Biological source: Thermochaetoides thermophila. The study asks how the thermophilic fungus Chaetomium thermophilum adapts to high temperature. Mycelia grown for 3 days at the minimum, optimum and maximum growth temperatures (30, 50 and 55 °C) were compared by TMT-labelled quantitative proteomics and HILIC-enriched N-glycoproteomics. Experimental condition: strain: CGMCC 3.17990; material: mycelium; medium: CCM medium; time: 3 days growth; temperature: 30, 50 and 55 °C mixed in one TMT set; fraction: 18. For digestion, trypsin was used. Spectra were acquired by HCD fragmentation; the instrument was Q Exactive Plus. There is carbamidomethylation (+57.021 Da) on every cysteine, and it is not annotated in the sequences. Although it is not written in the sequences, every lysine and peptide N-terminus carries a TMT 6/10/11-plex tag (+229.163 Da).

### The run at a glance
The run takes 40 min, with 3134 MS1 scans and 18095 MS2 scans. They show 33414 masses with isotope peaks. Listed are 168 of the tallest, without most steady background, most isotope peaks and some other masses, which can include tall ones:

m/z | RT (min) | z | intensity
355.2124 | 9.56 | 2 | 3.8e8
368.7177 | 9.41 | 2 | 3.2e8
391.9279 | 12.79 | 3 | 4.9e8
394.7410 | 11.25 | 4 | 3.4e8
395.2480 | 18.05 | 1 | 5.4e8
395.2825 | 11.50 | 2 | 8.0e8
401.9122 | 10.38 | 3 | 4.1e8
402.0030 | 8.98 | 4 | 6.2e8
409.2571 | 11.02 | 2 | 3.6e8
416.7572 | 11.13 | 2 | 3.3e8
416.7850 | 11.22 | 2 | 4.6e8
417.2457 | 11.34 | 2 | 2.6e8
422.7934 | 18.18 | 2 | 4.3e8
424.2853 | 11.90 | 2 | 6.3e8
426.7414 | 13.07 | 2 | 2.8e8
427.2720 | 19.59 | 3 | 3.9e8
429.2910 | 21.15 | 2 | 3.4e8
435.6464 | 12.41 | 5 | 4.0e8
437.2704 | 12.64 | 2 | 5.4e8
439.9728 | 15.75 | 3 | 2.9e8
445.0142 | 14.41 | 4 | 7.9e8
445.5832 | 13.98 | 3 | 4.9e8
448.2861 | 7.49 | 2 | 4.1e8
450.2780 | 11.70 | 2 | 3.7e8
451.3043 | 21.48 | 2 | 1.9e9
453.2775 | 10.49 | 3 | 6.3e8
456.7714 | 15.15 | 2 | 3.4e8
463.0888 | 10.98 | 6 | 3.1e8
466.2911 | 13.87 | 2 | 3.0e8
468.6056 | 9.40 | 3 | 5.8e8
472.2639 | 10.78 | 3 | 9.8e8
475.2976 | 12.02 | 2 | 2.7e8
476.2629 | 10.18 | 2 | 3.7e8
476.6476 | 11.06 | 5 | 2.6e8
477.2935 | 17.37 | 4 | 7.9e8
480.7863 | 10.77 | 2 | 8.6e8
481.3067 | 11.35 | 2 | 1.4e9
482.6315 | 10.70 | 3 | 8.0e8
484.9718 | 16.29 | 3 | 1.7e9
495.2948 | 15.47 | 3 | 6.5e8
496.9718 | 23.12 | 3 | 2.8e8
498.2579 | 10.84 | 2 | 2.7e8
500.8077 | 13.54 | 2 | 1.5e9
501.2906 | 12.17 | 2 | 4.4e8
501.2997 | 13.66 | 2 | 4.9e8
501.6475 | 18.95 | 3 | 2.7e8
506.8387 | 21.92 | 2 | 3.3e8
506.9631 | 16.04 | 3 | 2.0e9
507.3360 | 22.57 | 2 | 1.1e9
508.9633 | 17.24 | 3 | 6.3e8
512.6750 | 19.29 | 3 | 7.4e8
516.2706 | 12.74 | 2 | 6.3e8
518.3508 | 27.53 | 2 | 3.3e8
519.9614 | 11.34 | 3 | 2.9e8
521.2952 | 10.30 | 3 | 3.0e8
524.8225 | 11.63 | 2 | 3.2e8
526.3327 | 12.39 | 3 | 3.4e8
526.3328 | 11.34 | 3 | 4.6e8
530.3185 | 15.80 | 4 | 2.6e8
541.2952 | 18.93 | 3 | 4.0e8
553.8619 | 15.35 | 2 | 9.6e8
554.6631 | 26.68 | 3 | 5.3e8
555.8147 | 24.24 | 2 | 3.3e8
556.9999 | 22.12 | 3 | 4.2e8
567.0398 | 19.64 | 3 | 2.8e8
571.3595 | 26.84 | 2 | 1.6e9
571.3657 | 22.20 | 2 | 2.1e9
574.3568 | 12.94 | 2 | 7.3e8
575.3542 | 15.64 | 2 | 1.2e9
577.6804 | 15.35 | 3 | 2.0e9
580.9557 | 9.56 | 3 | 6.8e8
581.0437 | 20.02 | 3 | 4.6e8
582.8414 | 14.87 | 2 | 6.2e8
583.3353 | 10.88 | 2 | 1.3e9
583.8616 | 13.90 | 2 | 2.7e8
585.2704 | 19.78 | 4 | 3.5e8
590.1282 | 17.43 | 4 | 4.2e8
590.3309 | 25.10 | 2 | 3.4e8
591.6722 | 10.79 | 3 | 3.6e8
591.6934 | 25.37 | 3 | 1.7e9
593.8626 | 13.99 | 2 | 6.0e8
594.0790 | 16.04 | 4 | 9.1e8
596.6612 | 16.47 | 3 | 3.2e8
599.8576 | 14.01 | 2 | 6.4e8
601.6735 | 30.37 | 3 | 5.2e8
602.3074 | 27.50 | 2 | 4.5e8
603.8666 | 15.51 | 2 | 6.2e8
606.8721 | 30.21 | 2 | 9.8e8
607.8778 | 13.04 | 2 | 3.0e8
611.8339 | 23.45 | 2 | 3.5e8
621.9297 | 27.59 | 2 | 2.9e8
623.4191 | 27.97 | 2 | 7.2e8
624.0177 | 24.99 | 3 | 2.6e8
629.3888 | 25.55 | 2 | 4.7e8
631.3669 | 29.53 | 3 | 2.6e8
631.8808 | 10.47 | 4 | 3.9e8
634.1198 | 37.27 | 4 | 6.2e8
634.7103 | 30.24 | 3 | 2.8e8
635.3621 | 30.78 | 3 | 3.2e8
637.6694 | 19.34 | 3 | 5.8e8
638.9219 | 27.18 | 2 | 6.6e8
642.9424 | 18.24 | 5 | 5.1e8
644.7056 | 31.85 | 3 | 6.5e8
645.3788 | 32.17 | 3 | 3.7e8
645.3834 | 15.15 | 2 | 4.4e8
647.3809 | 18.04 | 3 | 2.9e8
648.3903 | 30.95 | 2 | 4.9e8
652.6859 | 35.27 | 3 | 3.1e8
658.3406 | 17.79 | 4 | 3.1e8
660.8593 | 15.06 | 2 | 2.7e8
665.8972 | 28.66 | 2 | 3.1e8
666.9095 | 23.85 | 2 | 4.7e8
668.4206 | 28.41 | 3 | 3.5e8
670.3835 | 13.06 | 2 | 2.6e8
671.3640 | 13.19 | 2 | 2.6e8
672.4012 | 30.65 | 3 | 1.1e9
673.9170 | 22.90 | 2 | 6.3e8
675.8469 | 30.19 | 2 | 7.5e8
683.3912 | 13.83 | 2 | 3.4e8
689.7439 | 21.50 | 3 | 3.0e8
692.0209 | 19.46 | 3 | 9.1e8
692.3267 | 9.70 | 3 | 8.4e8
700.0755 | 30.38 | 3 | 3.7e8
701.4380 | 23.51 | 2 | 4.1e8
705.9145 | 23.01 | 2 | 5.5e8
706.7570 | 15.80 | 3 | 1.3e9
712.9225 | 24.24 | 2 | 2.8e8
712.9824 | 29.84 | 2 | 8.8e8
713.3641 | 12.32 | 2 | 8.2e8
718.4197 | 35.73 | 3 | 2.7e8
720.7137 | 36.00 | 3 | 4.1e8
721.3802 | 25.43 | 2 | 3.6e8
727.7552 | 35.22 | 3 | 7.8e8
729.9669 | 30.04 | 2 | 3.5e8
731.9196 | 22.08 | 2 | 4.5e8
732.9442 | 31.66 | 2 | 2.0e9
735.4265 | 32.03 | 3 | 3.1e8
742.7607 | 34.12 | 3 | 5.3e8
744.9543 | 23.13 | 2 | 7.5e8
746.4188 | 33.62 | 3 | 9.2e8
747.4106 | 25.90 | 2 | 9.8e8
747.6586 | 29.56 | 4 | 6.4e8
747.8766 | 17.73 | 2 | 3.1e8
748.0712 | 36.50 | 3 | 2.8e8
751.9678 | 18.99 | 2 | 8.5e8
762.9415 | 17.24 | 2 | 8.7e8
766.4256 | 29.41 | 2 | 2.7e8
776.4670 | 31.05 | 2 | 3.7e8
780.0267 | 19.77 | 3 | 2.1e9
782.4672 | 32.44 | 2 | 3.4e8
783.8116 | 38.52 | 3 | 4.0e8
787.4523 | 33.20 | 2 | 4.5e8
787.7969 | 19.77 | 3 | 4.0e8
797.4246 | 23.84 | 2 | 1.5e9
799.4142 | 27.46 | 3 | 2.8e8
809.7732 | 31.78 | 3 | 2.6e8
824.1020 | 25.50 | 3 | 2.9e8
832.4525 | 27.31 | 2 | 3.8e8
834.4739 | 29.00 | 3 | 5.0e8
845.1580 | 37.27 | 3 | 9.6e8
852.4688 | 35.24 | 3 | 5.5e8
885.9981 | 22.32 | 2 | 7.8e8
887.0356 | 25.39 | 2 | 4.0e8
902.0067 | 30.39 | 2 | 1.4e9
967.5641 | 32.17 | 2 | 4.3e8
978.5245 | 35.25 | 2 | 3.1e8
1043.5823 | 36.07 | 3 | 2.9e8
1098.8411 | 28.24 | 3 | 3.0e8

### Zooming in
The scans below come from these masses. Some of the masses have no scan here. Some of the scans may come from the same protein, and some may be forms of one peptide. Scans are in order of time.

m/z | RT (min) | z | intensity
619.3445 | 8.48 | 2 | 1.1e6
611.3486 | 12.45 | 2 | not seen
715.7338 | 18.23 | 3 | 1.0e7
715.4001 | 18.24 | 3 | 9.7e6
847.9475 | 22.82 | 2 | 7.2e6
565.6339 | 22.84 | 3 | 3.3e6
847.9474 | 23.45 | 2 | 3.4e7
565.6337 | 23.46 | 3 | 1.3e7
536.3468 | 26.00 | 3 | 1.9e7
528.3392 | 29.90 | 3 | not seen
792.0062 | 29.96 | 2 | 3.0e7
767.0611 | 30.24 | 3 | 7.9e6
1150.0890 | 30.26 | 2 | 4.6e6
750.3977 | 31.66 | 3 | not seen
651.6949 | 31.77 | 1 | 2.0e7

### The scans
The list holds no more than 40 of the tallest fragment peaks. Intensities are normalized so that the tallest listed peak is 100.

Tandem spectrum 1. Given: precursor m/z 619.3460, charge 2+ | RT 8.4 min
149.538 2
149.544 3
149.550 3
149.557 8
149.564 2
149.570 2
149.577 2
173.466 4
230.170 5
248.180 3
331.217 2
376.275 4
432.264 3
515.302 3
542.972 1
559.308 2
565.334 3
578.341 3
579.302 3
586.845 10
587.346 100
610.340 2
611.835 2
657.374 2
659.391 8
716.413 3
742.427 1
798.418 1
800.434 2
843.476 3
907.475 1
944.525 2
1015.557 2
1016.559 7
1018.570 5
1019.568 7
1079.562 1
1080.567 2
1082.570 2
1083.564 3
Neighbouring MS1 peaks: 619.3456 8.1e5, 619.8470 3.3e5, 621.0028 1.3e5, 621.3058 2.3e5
Best hit: TTM[Oxidation]PGEK, probability 90%
Protein: Actin cytoskeleton-regulatory complex protein PAN1 (CTHT_0023240, G0S4R3, Chaetomium thermophilum)
Ions assigned: cleaved tag = 230.170, b1 = 331.217, y1 = 376.275, b2 = 432.264, b3-CH4SO = 515.302, b3 = 579.302, p-CH4SO++ = 587.346, p-H2O++ = 610.340, y4 = 659.391, y5-CH4SO = 742.427, b6-CH4SO = 798.418, y6-CH4SO = 843.476, y6 = 907.475

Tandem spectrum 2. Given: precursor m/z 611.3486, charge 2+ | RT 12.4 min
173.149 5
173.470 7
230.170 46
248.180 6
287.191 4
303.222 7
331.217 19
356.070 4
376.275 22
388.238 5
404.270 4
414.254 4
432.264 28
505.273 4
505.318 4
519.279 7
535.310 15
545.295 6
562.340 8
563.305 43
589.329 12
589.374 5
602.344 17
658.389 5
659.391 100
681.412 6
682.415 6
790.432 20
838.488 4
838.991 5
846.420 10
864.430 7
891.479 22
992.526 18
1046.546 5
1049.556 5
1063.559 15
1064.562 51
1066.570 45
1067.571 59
Compared with scan 1, this peptide measures about 15.99 Da lighter. The peaks in common include that scan's b1, b2, y1 and y4. Shifted by that mass: scan 1's b3 to 563.305, y6 to 891.479.
Best hit: TTMPGEK, probability 99%
Protein: Actin cytoskeleton-regulatory complex protein PAN1 (CTHT_0023240, G0S4R3, Chaetomium thermophilum)
Ions assigned: cleaved tag = 230.170, a1 = 303.222, b1 = 331.217, y1 = 376.275, a2 = 404.270, b2-H2O = 414.254, b2 = 432.264, y2 = 505.318, a3 = 535.310, b3-H2O = 545.295, y3 = 562.340, b3 = 563.305, p-H2O++ = 602.344, y4 = 659.391, y5 = 790.432, b6 = 846.420, y6 = 891.479

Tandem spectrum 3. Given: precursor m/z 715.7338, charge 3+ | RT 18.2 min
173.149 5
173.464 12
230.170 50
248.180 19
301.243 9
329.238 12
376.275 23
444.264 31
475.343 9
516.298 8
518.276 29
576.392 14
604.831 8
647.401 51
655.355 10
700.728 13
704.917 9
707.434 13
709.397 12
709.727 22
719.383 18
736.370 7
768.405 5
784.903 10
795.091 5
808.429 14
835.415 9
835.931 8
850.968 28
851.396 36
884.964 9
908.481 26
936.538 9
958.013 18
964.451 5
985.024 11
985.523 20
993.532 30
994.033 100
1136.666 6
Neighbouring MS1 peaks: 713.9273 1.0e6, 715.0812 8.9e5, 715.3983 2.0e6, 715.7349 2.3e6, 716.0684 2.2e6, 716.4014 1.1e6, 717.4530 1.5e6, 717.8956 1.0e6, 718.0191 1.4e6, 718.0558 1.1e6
Best hit: VDYEDKTQMTVK isolated at M+1, probability 99%
Protein: alpha-glucosidase (CTHT_0064960, G0SG42, Chaetomium thermophilum)
Ions assigned: cleaved tag = 230.170, a1 = 301.243, b1 = 329.238, y1 = 376.275, b2 = 444.264, y2 = 475.343, y3 = 576.392, b6++ = 604.831, y7++ = 647.401, b7++ = 655.355, y8++ = 704.917, y4 = 707.434, p-H2O+++ = 709.397, p-NH3+++ = 709.727, b8++ = 719.383, b4 = 736.370, b9++ = 784.903, y10++ = 850.968, b5 = 851.396, b11++ = 884.964, y11++ = 908.481, y6 = 936.538

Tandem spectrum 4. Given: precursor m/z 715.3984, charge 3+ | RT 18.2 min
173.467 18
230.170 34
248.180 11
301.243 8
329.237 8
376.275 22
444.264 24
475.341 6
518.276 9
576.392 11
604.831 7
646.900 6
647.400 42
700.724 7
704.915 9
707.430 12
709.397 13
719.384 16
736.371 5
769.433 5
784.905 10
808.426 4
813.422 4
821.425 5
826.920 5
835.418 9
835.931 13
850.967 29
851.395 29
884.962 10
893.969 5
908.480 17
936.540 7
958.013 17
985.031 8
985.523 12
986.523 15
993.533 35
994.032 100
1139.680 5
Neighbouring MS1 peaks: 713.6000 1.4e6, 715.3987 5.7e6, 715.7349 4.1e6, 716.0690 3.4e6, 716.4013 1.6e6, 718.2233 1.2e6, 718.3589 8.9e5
Best hit: VDYEDKTQMTVK, probability 99%
Protein: alpha-glucosidase (CTHT_0064960, G0SG42, Chaetomium thermophilum)
Ions assigned: cleaved tag = 230.170, a1 = 301.243, b1 = 329.237, y1 = 376.275, b2 = 444.264, y2 = 475.341, y3 = 576.392, b6++ = 604.831, y7++ = 647.400, y8++ = 704.915, y4 = 707.430, p-H2O+++ = 709.397, b8++ = 719.384, b4 = 736.371, y9++ = 769.433, b9++ = 784.905, b10-NH3++ = 826.920, y10++ = 850.967, b5 = 851.395, b11++ = 884.962, y11++ = 908.480, y6 = 936.540

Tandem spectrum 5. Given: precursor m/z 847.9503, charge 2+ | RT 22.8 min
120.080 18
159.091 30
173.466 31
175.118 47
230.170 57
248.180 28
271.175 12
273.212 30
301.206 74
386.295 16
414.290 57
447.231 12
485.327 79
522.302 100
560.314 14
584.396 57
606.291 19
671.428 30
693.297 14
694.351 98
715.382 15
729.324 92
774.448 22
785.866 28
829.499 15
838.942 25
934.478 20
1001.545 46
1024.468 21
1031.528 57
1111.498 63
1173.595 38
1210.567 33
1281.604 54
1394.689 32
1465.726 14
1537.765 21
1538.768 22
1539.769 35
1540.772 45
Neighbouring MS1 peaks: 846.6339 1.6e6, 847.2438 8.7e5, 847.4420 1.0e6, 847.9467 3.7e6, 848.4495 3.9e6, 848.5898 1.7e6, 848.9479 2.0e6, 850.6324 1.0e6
Best hit: AIAVSGTGN[Deamidated]GDSFLR, probability 99%
Protein: L-asparaginase-like protein (CTHT_0041660, G0SAB3, Chaetomium thermophilum)
Ions assigned: Imm-F = 120.080, y1 = 175.118, cleaved tag = 230.170, y2-NH3 = 271.175, a1 = 273.212, b1 = 301.206, a2 = 386.295, b2 = 414.290, b3 = 485.327, y4 = 522.302, b4 = 584.396, b5 = 671.428, y6 = 694.351, b7 = 829.499, p-H2O++ = 838.942, b9 = 1001.545, y10 = 1024.468, y11 = 1111.498, b11 = 1173.595, y12 = 1210.567, y13 = 1281.604, y14 = 1394.689

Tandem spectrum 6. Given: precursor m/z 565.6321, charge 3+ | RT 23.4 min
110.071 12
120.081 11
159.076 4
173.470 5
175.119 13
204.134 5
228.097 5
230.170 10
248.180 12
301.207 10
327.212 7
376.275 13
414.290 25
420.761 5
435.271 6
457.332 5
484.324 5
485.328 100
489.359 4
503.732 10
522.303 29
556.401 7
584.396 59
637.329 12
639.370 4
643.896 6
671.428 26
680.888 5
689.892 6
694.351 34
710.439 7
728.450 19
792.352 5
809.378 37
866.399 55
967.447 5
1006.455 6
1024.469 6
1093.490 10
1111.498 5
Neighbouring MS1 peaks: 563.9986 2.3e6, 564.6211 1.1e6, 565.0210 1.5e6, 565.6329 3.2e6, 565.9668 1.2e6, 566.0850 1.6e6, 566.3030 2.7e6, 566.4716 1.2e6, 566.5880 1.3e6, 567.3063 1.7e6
The same neutral mass as scan 5, in a different charge state. Shared peaks include that scan's b3, b4, b5, y1, y4, y6, y10 and y11.
Best hit: AIAVSGTGN[Deamidated]GDSFLR, probability 99%
Protein: L-asparaginase-like protein (CTHT_0041660, G0SAB3, Chaetomium thermophilum)
Ions assigned: Imm-F = 120.081, int(GT) = 159.076, y1 = 175.119, cleaved tag = 230.170, b1 = 301.207, b2 = 414.290, y3 = 435.271, a3 = 457.332, b3 = 485.328, y10-H2O++ = 503.732, y4 = 522.303, a4 = 556.401, b4 = 584.396, y5 = 637.329, b5 = 671.428, y6 = 694.351, b6-H2O = 710.439, b6 = 728.450, y7-NH3 = 792.352, y7 = 809.378, y8 = 866.399, y9 = 967.447, y10-H2O = 1006.455, y10 = 1024.469, y11-H2O = 1093.490, y11 = 1111.498

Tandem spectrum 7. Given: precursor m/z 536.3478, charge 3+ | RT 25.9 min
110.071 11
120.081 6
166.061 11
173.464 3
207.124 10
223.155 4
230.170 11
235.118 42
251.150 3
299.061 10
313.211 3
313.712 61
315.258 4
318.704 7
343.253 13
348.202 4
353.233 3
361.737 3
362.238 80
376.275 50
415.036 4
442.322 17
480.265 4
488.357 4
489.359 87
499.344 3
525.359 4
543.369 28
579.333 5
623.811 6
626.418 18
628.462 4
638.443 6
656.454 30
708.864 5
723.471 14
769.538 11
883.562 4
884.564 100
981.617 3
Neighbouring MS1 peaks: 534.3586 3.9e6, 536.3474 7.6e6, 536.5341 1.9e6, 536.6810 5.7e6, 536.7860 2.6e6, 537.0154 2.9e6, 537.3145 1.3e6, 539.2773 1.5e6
Best hit: LVTIIDPHIK, probability 99%
Protein: alpha-glucosidase (CTHT_0064960, G0SG42, Chaetomium thermophilum)
Ions assigned: Imm-H = 110.071, int(PH-CO) = 207.124, int(HI-CO) = 223.155, cleaved tag = 230.170, int(PH) = 235.118, int(HI) = 251.150, y3++ = 313.712, a1 = 315.258, b1 = 343.253, int(PHI) = 348.202, y4++ = 362.238, y1 = 376.275, b2 = 442.322, y2 = 489.359, b3-H2O = 525.359, b3 = 543.369, y3 = 626.418, a4 = 628.462, b4-H2O = 638.443, b4 = 656.454, y4 = 723.471, b5 = 769.538, b6 = 884.564, b7 = 981.617

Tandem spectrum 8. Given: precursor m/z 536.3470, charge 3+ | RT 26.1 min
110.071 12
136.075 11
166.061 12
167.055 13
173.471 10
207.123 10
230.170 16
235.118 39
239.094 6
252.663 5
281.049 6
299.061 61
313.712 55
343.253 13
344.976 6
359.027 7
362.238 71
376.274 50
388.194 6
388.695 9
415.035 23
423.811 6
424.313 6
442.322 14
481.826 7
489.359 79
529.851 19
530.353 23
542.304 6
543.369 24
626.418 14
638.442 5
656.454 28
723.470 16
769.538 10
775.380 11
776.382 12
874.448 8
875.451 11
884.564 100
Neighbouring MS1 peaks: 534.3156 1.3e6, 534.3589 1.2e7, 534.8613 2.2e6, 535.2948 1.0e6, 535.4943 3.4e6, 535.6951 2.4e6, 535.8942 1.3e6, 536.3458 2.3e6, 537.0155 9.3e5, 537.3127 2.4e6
Same precursor as scan 7 and at about the same time. The peaks in common include that scan's b5, b6, y1, y2, y3, y3++, y4 and y4++.
Best hit: LVTIIDPHIK, probability 99%
Protein: alpha-glucosidase (CTHT_0064960, G0SG42, Chaetomium thermophilum)
Ions assigned: Imm-H = 110.071, int(PH-CO) = 207.123, cleaved tag = 230.170, int(PH) = 235.118, y3++ = 313.712, b1 = 343.253, y4++ = 362.238, y1 = 376.274, b2-H2O = 424.313, b2 = 442.322, y2 = 489.359, b3 = 543.369, y3 = 626.418, b4-H2O = 638.442, b4 = 656.454, y4 = 723.470, b5 = 769.538, b6 = 884.564

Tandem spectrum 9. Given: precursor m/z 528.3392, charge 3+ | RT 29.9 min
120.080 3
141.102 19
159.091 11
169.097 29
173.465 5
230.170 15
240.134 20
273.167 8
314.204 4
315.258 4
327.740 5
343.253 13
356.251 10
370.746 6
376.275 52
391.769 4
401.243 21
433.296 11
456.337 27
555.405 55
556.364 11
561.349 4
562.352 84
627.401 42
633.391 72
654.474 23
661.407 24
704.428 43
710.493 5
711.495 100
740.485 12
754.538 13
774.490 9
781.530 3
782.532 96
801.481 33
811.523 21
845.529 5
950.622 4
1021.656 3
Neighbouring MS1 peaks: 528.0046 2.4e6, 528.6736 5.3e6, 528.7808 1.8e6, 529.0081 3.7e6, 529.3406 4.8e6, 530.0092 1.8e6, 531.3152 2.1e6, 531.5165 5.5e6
Best hit: IIVVGAPAAWK, probability 99%
Protein: alpha-glucosidase (CTHT_0064960, G0SG42, Chaetomium thermophilum)
Ions assigned: int(AP-CO) = 141.102, Imm-W = 159.091, int(AP) = 169.097, cleaved tag = 230.170, int(APA) = 240.134, y2-NH3++ = 273.167, a1 = 315.258, b1 = 343.253, y1 = 376.275, y5++ = 401.243, b2 = 456.337, b3 = 555.405, y2 = 562.352, y3 = 633.391, b4 = 654.474, y4 = 704.428, b5 = 711.495, a6 = 754.538, b6 = 782.532, y5 = 801.481, b8 = 950.622, b9 = 1021.656

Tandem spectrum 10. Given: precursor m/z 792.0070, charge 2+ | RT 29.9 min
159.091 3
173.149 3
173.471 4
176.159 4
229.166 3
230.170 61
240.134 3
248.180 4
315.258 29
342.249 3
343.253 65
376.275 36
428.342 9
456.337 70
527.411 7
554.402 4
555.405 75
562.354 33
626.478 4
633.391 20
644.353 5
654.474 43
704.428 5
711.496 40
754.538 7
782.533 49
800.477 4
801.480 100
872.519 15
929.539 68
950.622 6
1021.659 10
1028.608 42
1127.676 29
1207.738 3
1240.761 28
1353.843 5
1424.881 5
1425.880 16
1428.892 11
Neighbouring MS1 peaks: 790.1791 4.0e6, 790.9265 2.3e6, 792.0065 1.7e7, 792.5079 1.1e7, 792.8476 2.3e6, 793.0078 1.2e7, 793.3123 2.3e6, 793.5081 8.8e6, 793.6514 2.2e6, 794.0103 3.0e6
Same neutral mass as scan 9, at another charge and at about the same time. The peaks in common include scan 9's b6, b8, b9, y1, y2, y3, y4 and y5.
Best hit: IIVVGAPAAWK, probability 99%
Protein: alpha-glucosidase (CTHT_0064960, G0SG42, Chaetomium thermophilum)
Ions assigned: Imm-W = 159.091, cleaved tag = 230.170, int(APA) = 240.134, a1 = 315.258, b1 = 343.253, y1 = 376.275, a2 = 428.342, b2 = 456.337, a3 = 527.411, b3 = 555.405, y2 = 562.354, a4 = 626.478, y3 = 633.391, b4 = 654.474, y4 = 704.428, b5 = 711.496, a6 = 754.538, b6 = 782.533, y5 = 801.480, y6 = 872.519, y7 = 929.539, b8 = 950.622, b9 = 1021.659, y8 = 1028.608, y9 = 1127.676, b10 = 1207.738, y10 = 1240.761

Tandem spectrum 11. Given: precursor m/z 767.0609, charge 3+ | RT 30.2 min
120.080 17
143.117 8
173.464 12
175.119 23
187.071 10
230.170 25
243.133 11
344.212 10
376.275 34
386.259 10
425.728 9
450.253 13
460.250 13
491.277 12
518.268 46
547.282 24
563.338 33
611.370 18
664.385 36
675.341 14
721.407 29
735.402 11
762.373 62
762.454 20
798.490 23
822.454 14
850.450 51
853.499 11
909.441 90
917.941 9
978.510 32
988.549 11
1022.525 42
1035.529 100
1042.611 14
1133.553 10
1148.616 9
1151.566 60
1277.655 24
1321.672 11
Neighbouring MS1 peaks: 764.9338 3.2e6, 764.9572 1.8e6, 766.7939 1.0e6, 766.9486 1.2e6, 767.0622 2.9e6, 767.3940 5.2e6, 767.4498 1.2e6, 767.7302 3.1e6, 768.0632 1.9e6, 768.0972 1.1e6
Best hit: GYITGEQGIEIFSQSGLDR, probability 99%
Protein: Actin cytoskeleton-regulatory complex protein PAN1 (CTHT_0023240, G0S4R3, Chaetomium thermophilum)
Ions assigned: Imm-F = 120.080, y1 = 175.119, int(GE) = 187.071, cleaved tag = 230.170, int(IE) = 243.133, b2 = 450.253, y4 = 460.250, y5 = 547.282, b3 = 563.338, b4 = 664.385, y6 = 675.341, b5 = 721.407, y7 = 762.373, a6 = 822.454, b6 = 850.450, y8 = 909.441, b7 = 978.510, y9 = 1022.525, b8 = 1035.529, y10-H2O = 1133.553, b9 = 1148.616, y10 = 1151.566, b10 = 1277.655, y12 = 1321.672

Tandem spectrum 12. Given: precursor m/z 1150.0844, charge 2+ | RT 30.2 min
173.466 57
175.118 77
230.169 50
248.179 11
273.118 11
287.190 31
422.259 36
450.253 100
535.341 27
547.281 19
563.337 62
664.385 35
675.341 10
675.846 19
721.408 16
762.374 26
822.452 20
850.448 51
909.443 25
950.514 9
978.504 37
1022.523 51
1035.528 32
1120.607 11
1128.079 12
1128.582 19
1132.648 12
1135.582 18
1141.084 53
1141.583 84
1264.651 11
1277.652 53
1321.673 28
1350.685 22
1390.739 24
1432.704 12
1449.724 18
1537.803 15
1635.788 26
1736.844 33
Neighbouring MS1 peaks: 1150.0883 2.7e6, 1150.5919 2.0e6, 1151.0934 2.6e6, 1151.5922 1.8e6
Same neutral mass as scan 11, in a different charge state and at about the same time. The peaks in common include that scan's b10, y1, y5, y6, y7, y8, y9 and y12.
Best hit: GYITGEQGIEIFSQSGLDR, probability 99%
Protein: Actin cytoskeleton-regulatory complex protein PAN1 (CTHT_0023240, G0S4R3, Chaetomium thermophilum)
Ions assigned: y1 = 175.118, cleaved tag = 230.169, y2-NH3 = 273.118, b1 = 287.190, a2 = 422.259, b2 = 450.253, a3 = 535.341, y5 = 547.281, b3 = 563.337, b4 = 664.385, y6 = 675.341, b5 = 721.408, y7 = 762.374, a6 = 822.452, b6 = 850.448, y8 = 909.443, a7 = 950.514, b7 = 978.504, y9 = 1022.523, b8 = 1035.528, p-H2O++ = 1141.084, p-NH3++ = 1141.583, y11 = 1264.651, b10 = 1277.652, y12 = 1321.673, b11 = 1390.739, y13-NH3 = 1432.704, y13 = 1449.724, b12 = 1537.803, y15 = 1635.788, y16 = 1736.844

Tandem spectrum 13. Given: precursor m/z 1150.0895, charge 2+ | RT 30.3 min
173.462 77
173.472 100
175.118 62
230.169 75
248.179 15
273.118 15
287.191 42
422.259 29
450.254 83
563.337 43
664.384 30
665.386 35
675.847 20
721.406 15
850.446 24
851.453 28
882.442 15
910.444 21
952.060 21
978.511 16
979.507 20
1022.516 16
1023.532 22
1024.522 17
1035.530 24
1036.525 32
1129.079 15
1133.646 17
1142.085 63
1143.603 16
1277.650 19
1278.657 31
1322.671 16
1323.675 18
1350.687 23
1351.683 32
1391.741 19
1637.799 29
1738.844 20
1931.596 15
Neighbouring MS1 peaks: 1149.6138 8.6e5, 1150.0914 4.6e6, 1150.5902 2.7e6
Same neutral mass as scan 11, in a different charge state and at about the same time. The peaks in common include scan 11's b4, b5, b6, b7, b8, b10, y1 and y9.
Best hit: GYITGEQGIEIFSQSGLDR, probability 99%
Protein: Actin cytoskeleton-regulatory complex protein PAN1 (CTHT_0023240, G0S4R3, Chaetomium thermophilum)
Ions assigned: y1 = 175.118, cleaved tag = 230.169, y2-NH3 = 273.118, b1 = 287.191, a2 = 422.259, b2 = 450.254, b3 = 563.337, b4 = 664.384, b5 = 721.406, b6 = 850.446, b7 = 978.511, b7 M+1 = 979.507, y9 = 1022.516, b8 = 1035.530, b10 = 1277.650

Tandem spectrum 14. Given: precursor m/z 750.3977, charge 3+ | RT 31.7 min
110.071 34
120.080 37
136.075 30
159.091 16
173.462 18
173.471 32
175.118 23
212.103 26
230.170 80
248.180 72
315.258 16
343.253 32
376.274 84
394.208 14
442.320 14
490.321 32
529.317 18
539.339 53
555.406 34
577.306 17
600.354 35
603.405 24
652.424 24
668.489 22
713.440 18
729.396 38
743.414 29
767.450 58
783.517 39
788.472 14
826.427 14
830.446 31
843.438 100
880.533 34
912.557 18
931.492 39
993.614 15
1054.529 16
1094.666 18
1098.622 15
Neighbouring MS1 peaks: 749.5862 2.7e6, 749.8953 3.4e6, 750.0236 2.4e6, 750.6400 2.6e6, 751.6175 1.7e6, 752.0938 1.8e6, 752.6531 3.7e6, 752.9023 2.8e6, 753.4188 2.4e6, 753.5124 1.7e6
Best hit: IVILDEADSMTSGAQQALR isolated at M+2, probability 99%
Protein: Arginine biosynthesis bifunctional protein ArgJ, mitochondrial (CTHT_0066530, G0SGJ3, Chaetomium thermophilum)
Ions assigned: y1 = 175.118, cleaved tag = 230.170, a1 = 315.258, b1 = 343.253, b2 = 442.320, b3 = 555.406, b4 = 668.489, y7 = 743.414, b5 = 783.517, y8 = 830.446, b6 = 912.557, y9 = 931.492, b8 = 1098.622

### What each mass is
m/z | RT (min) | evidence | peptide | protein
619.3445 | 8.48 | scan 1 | TTM[Oxidation]PGEK | Actin cytoskeleton-regulatory complex protein PAN1 (G0S4R3)
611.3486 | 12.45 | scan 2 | TTMPGEK | Actin cytoskeleton-regulatory complex protein PAN1 (G0S4R3)
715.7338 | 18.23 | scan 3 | VDYEDKTQMTVK isolated at M+1 | alpha-glucosidase (G0SG42)
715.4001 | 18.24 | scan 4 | VDYEDKTQMTVK | alpha-glucosidase (G0SG42)
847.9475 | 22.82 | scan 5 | AIAVSGTGN[Deamidated]GDSFLR | L-asparaginase-like protein (G0SAB3)
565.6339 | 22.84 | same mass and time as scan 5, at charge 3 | AIAVSGTGN[Deamidated]GDSFLR | L-asparaginase-like protein (G0SAB3)
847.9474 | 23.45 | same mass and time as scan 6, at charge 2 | AIAVSGTGN[Deamidated]GDSFLR | L-asparaginase-like protein (G0SAB3)
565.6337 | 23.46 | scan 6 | AIAVSGTGN[Deamidated]GDSFLR | L-asparaginase-like protein (G0SAB3)
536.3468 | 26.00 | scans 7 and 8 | LVTIIDPHIK | alpha-glucosidase (G0SG42)
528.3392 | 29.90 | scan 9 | IIVVGAPAAWK | alpha-glucosidase (G0SG42)
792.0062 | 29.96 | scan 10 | IIVVGAPAAWK | alpha-glucosidase (G0SG42)
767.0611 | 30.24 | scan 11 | GYITGEQGIEIFSQSGLDR | Actin cytoskeleton-regulatory complex protein PAN1 (G0S4R3)
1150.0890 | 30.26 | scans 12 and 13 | GYITGEQGIEIFSQSGLDR | Actin cytoskeleton-regulatory complex protein PAN1 (G0S4R3)
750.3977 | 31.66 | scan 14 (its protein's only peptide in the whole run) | IVILDEADSMTSGAQQALR isolated at M+2 | Arginine biosynthesis bifunctional protein ArgJ, mitochondrial (G0SGJ3) (rests on one peptide)
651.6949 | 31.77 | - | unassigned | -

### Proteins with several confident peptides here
- Scans 1, 2, 11, 12 and 13: 2 peptides of Actin cytoskeleton-regulatory complex protein PAN1 (CTHT_0023240, G0S4R3, Chaetomium thermophilum). These scans cover residues 194-200 and 453-471 of its 1466 residues.
- Scans 3, 4, 7, 8, 9 and 10: 3 peptides of alpha-glucosidase (CTHT_0064960, G0SG42, Chaetomium thermophilum). These scans cover residues 155-166, 477-486 and 918-928 of its 977 residues.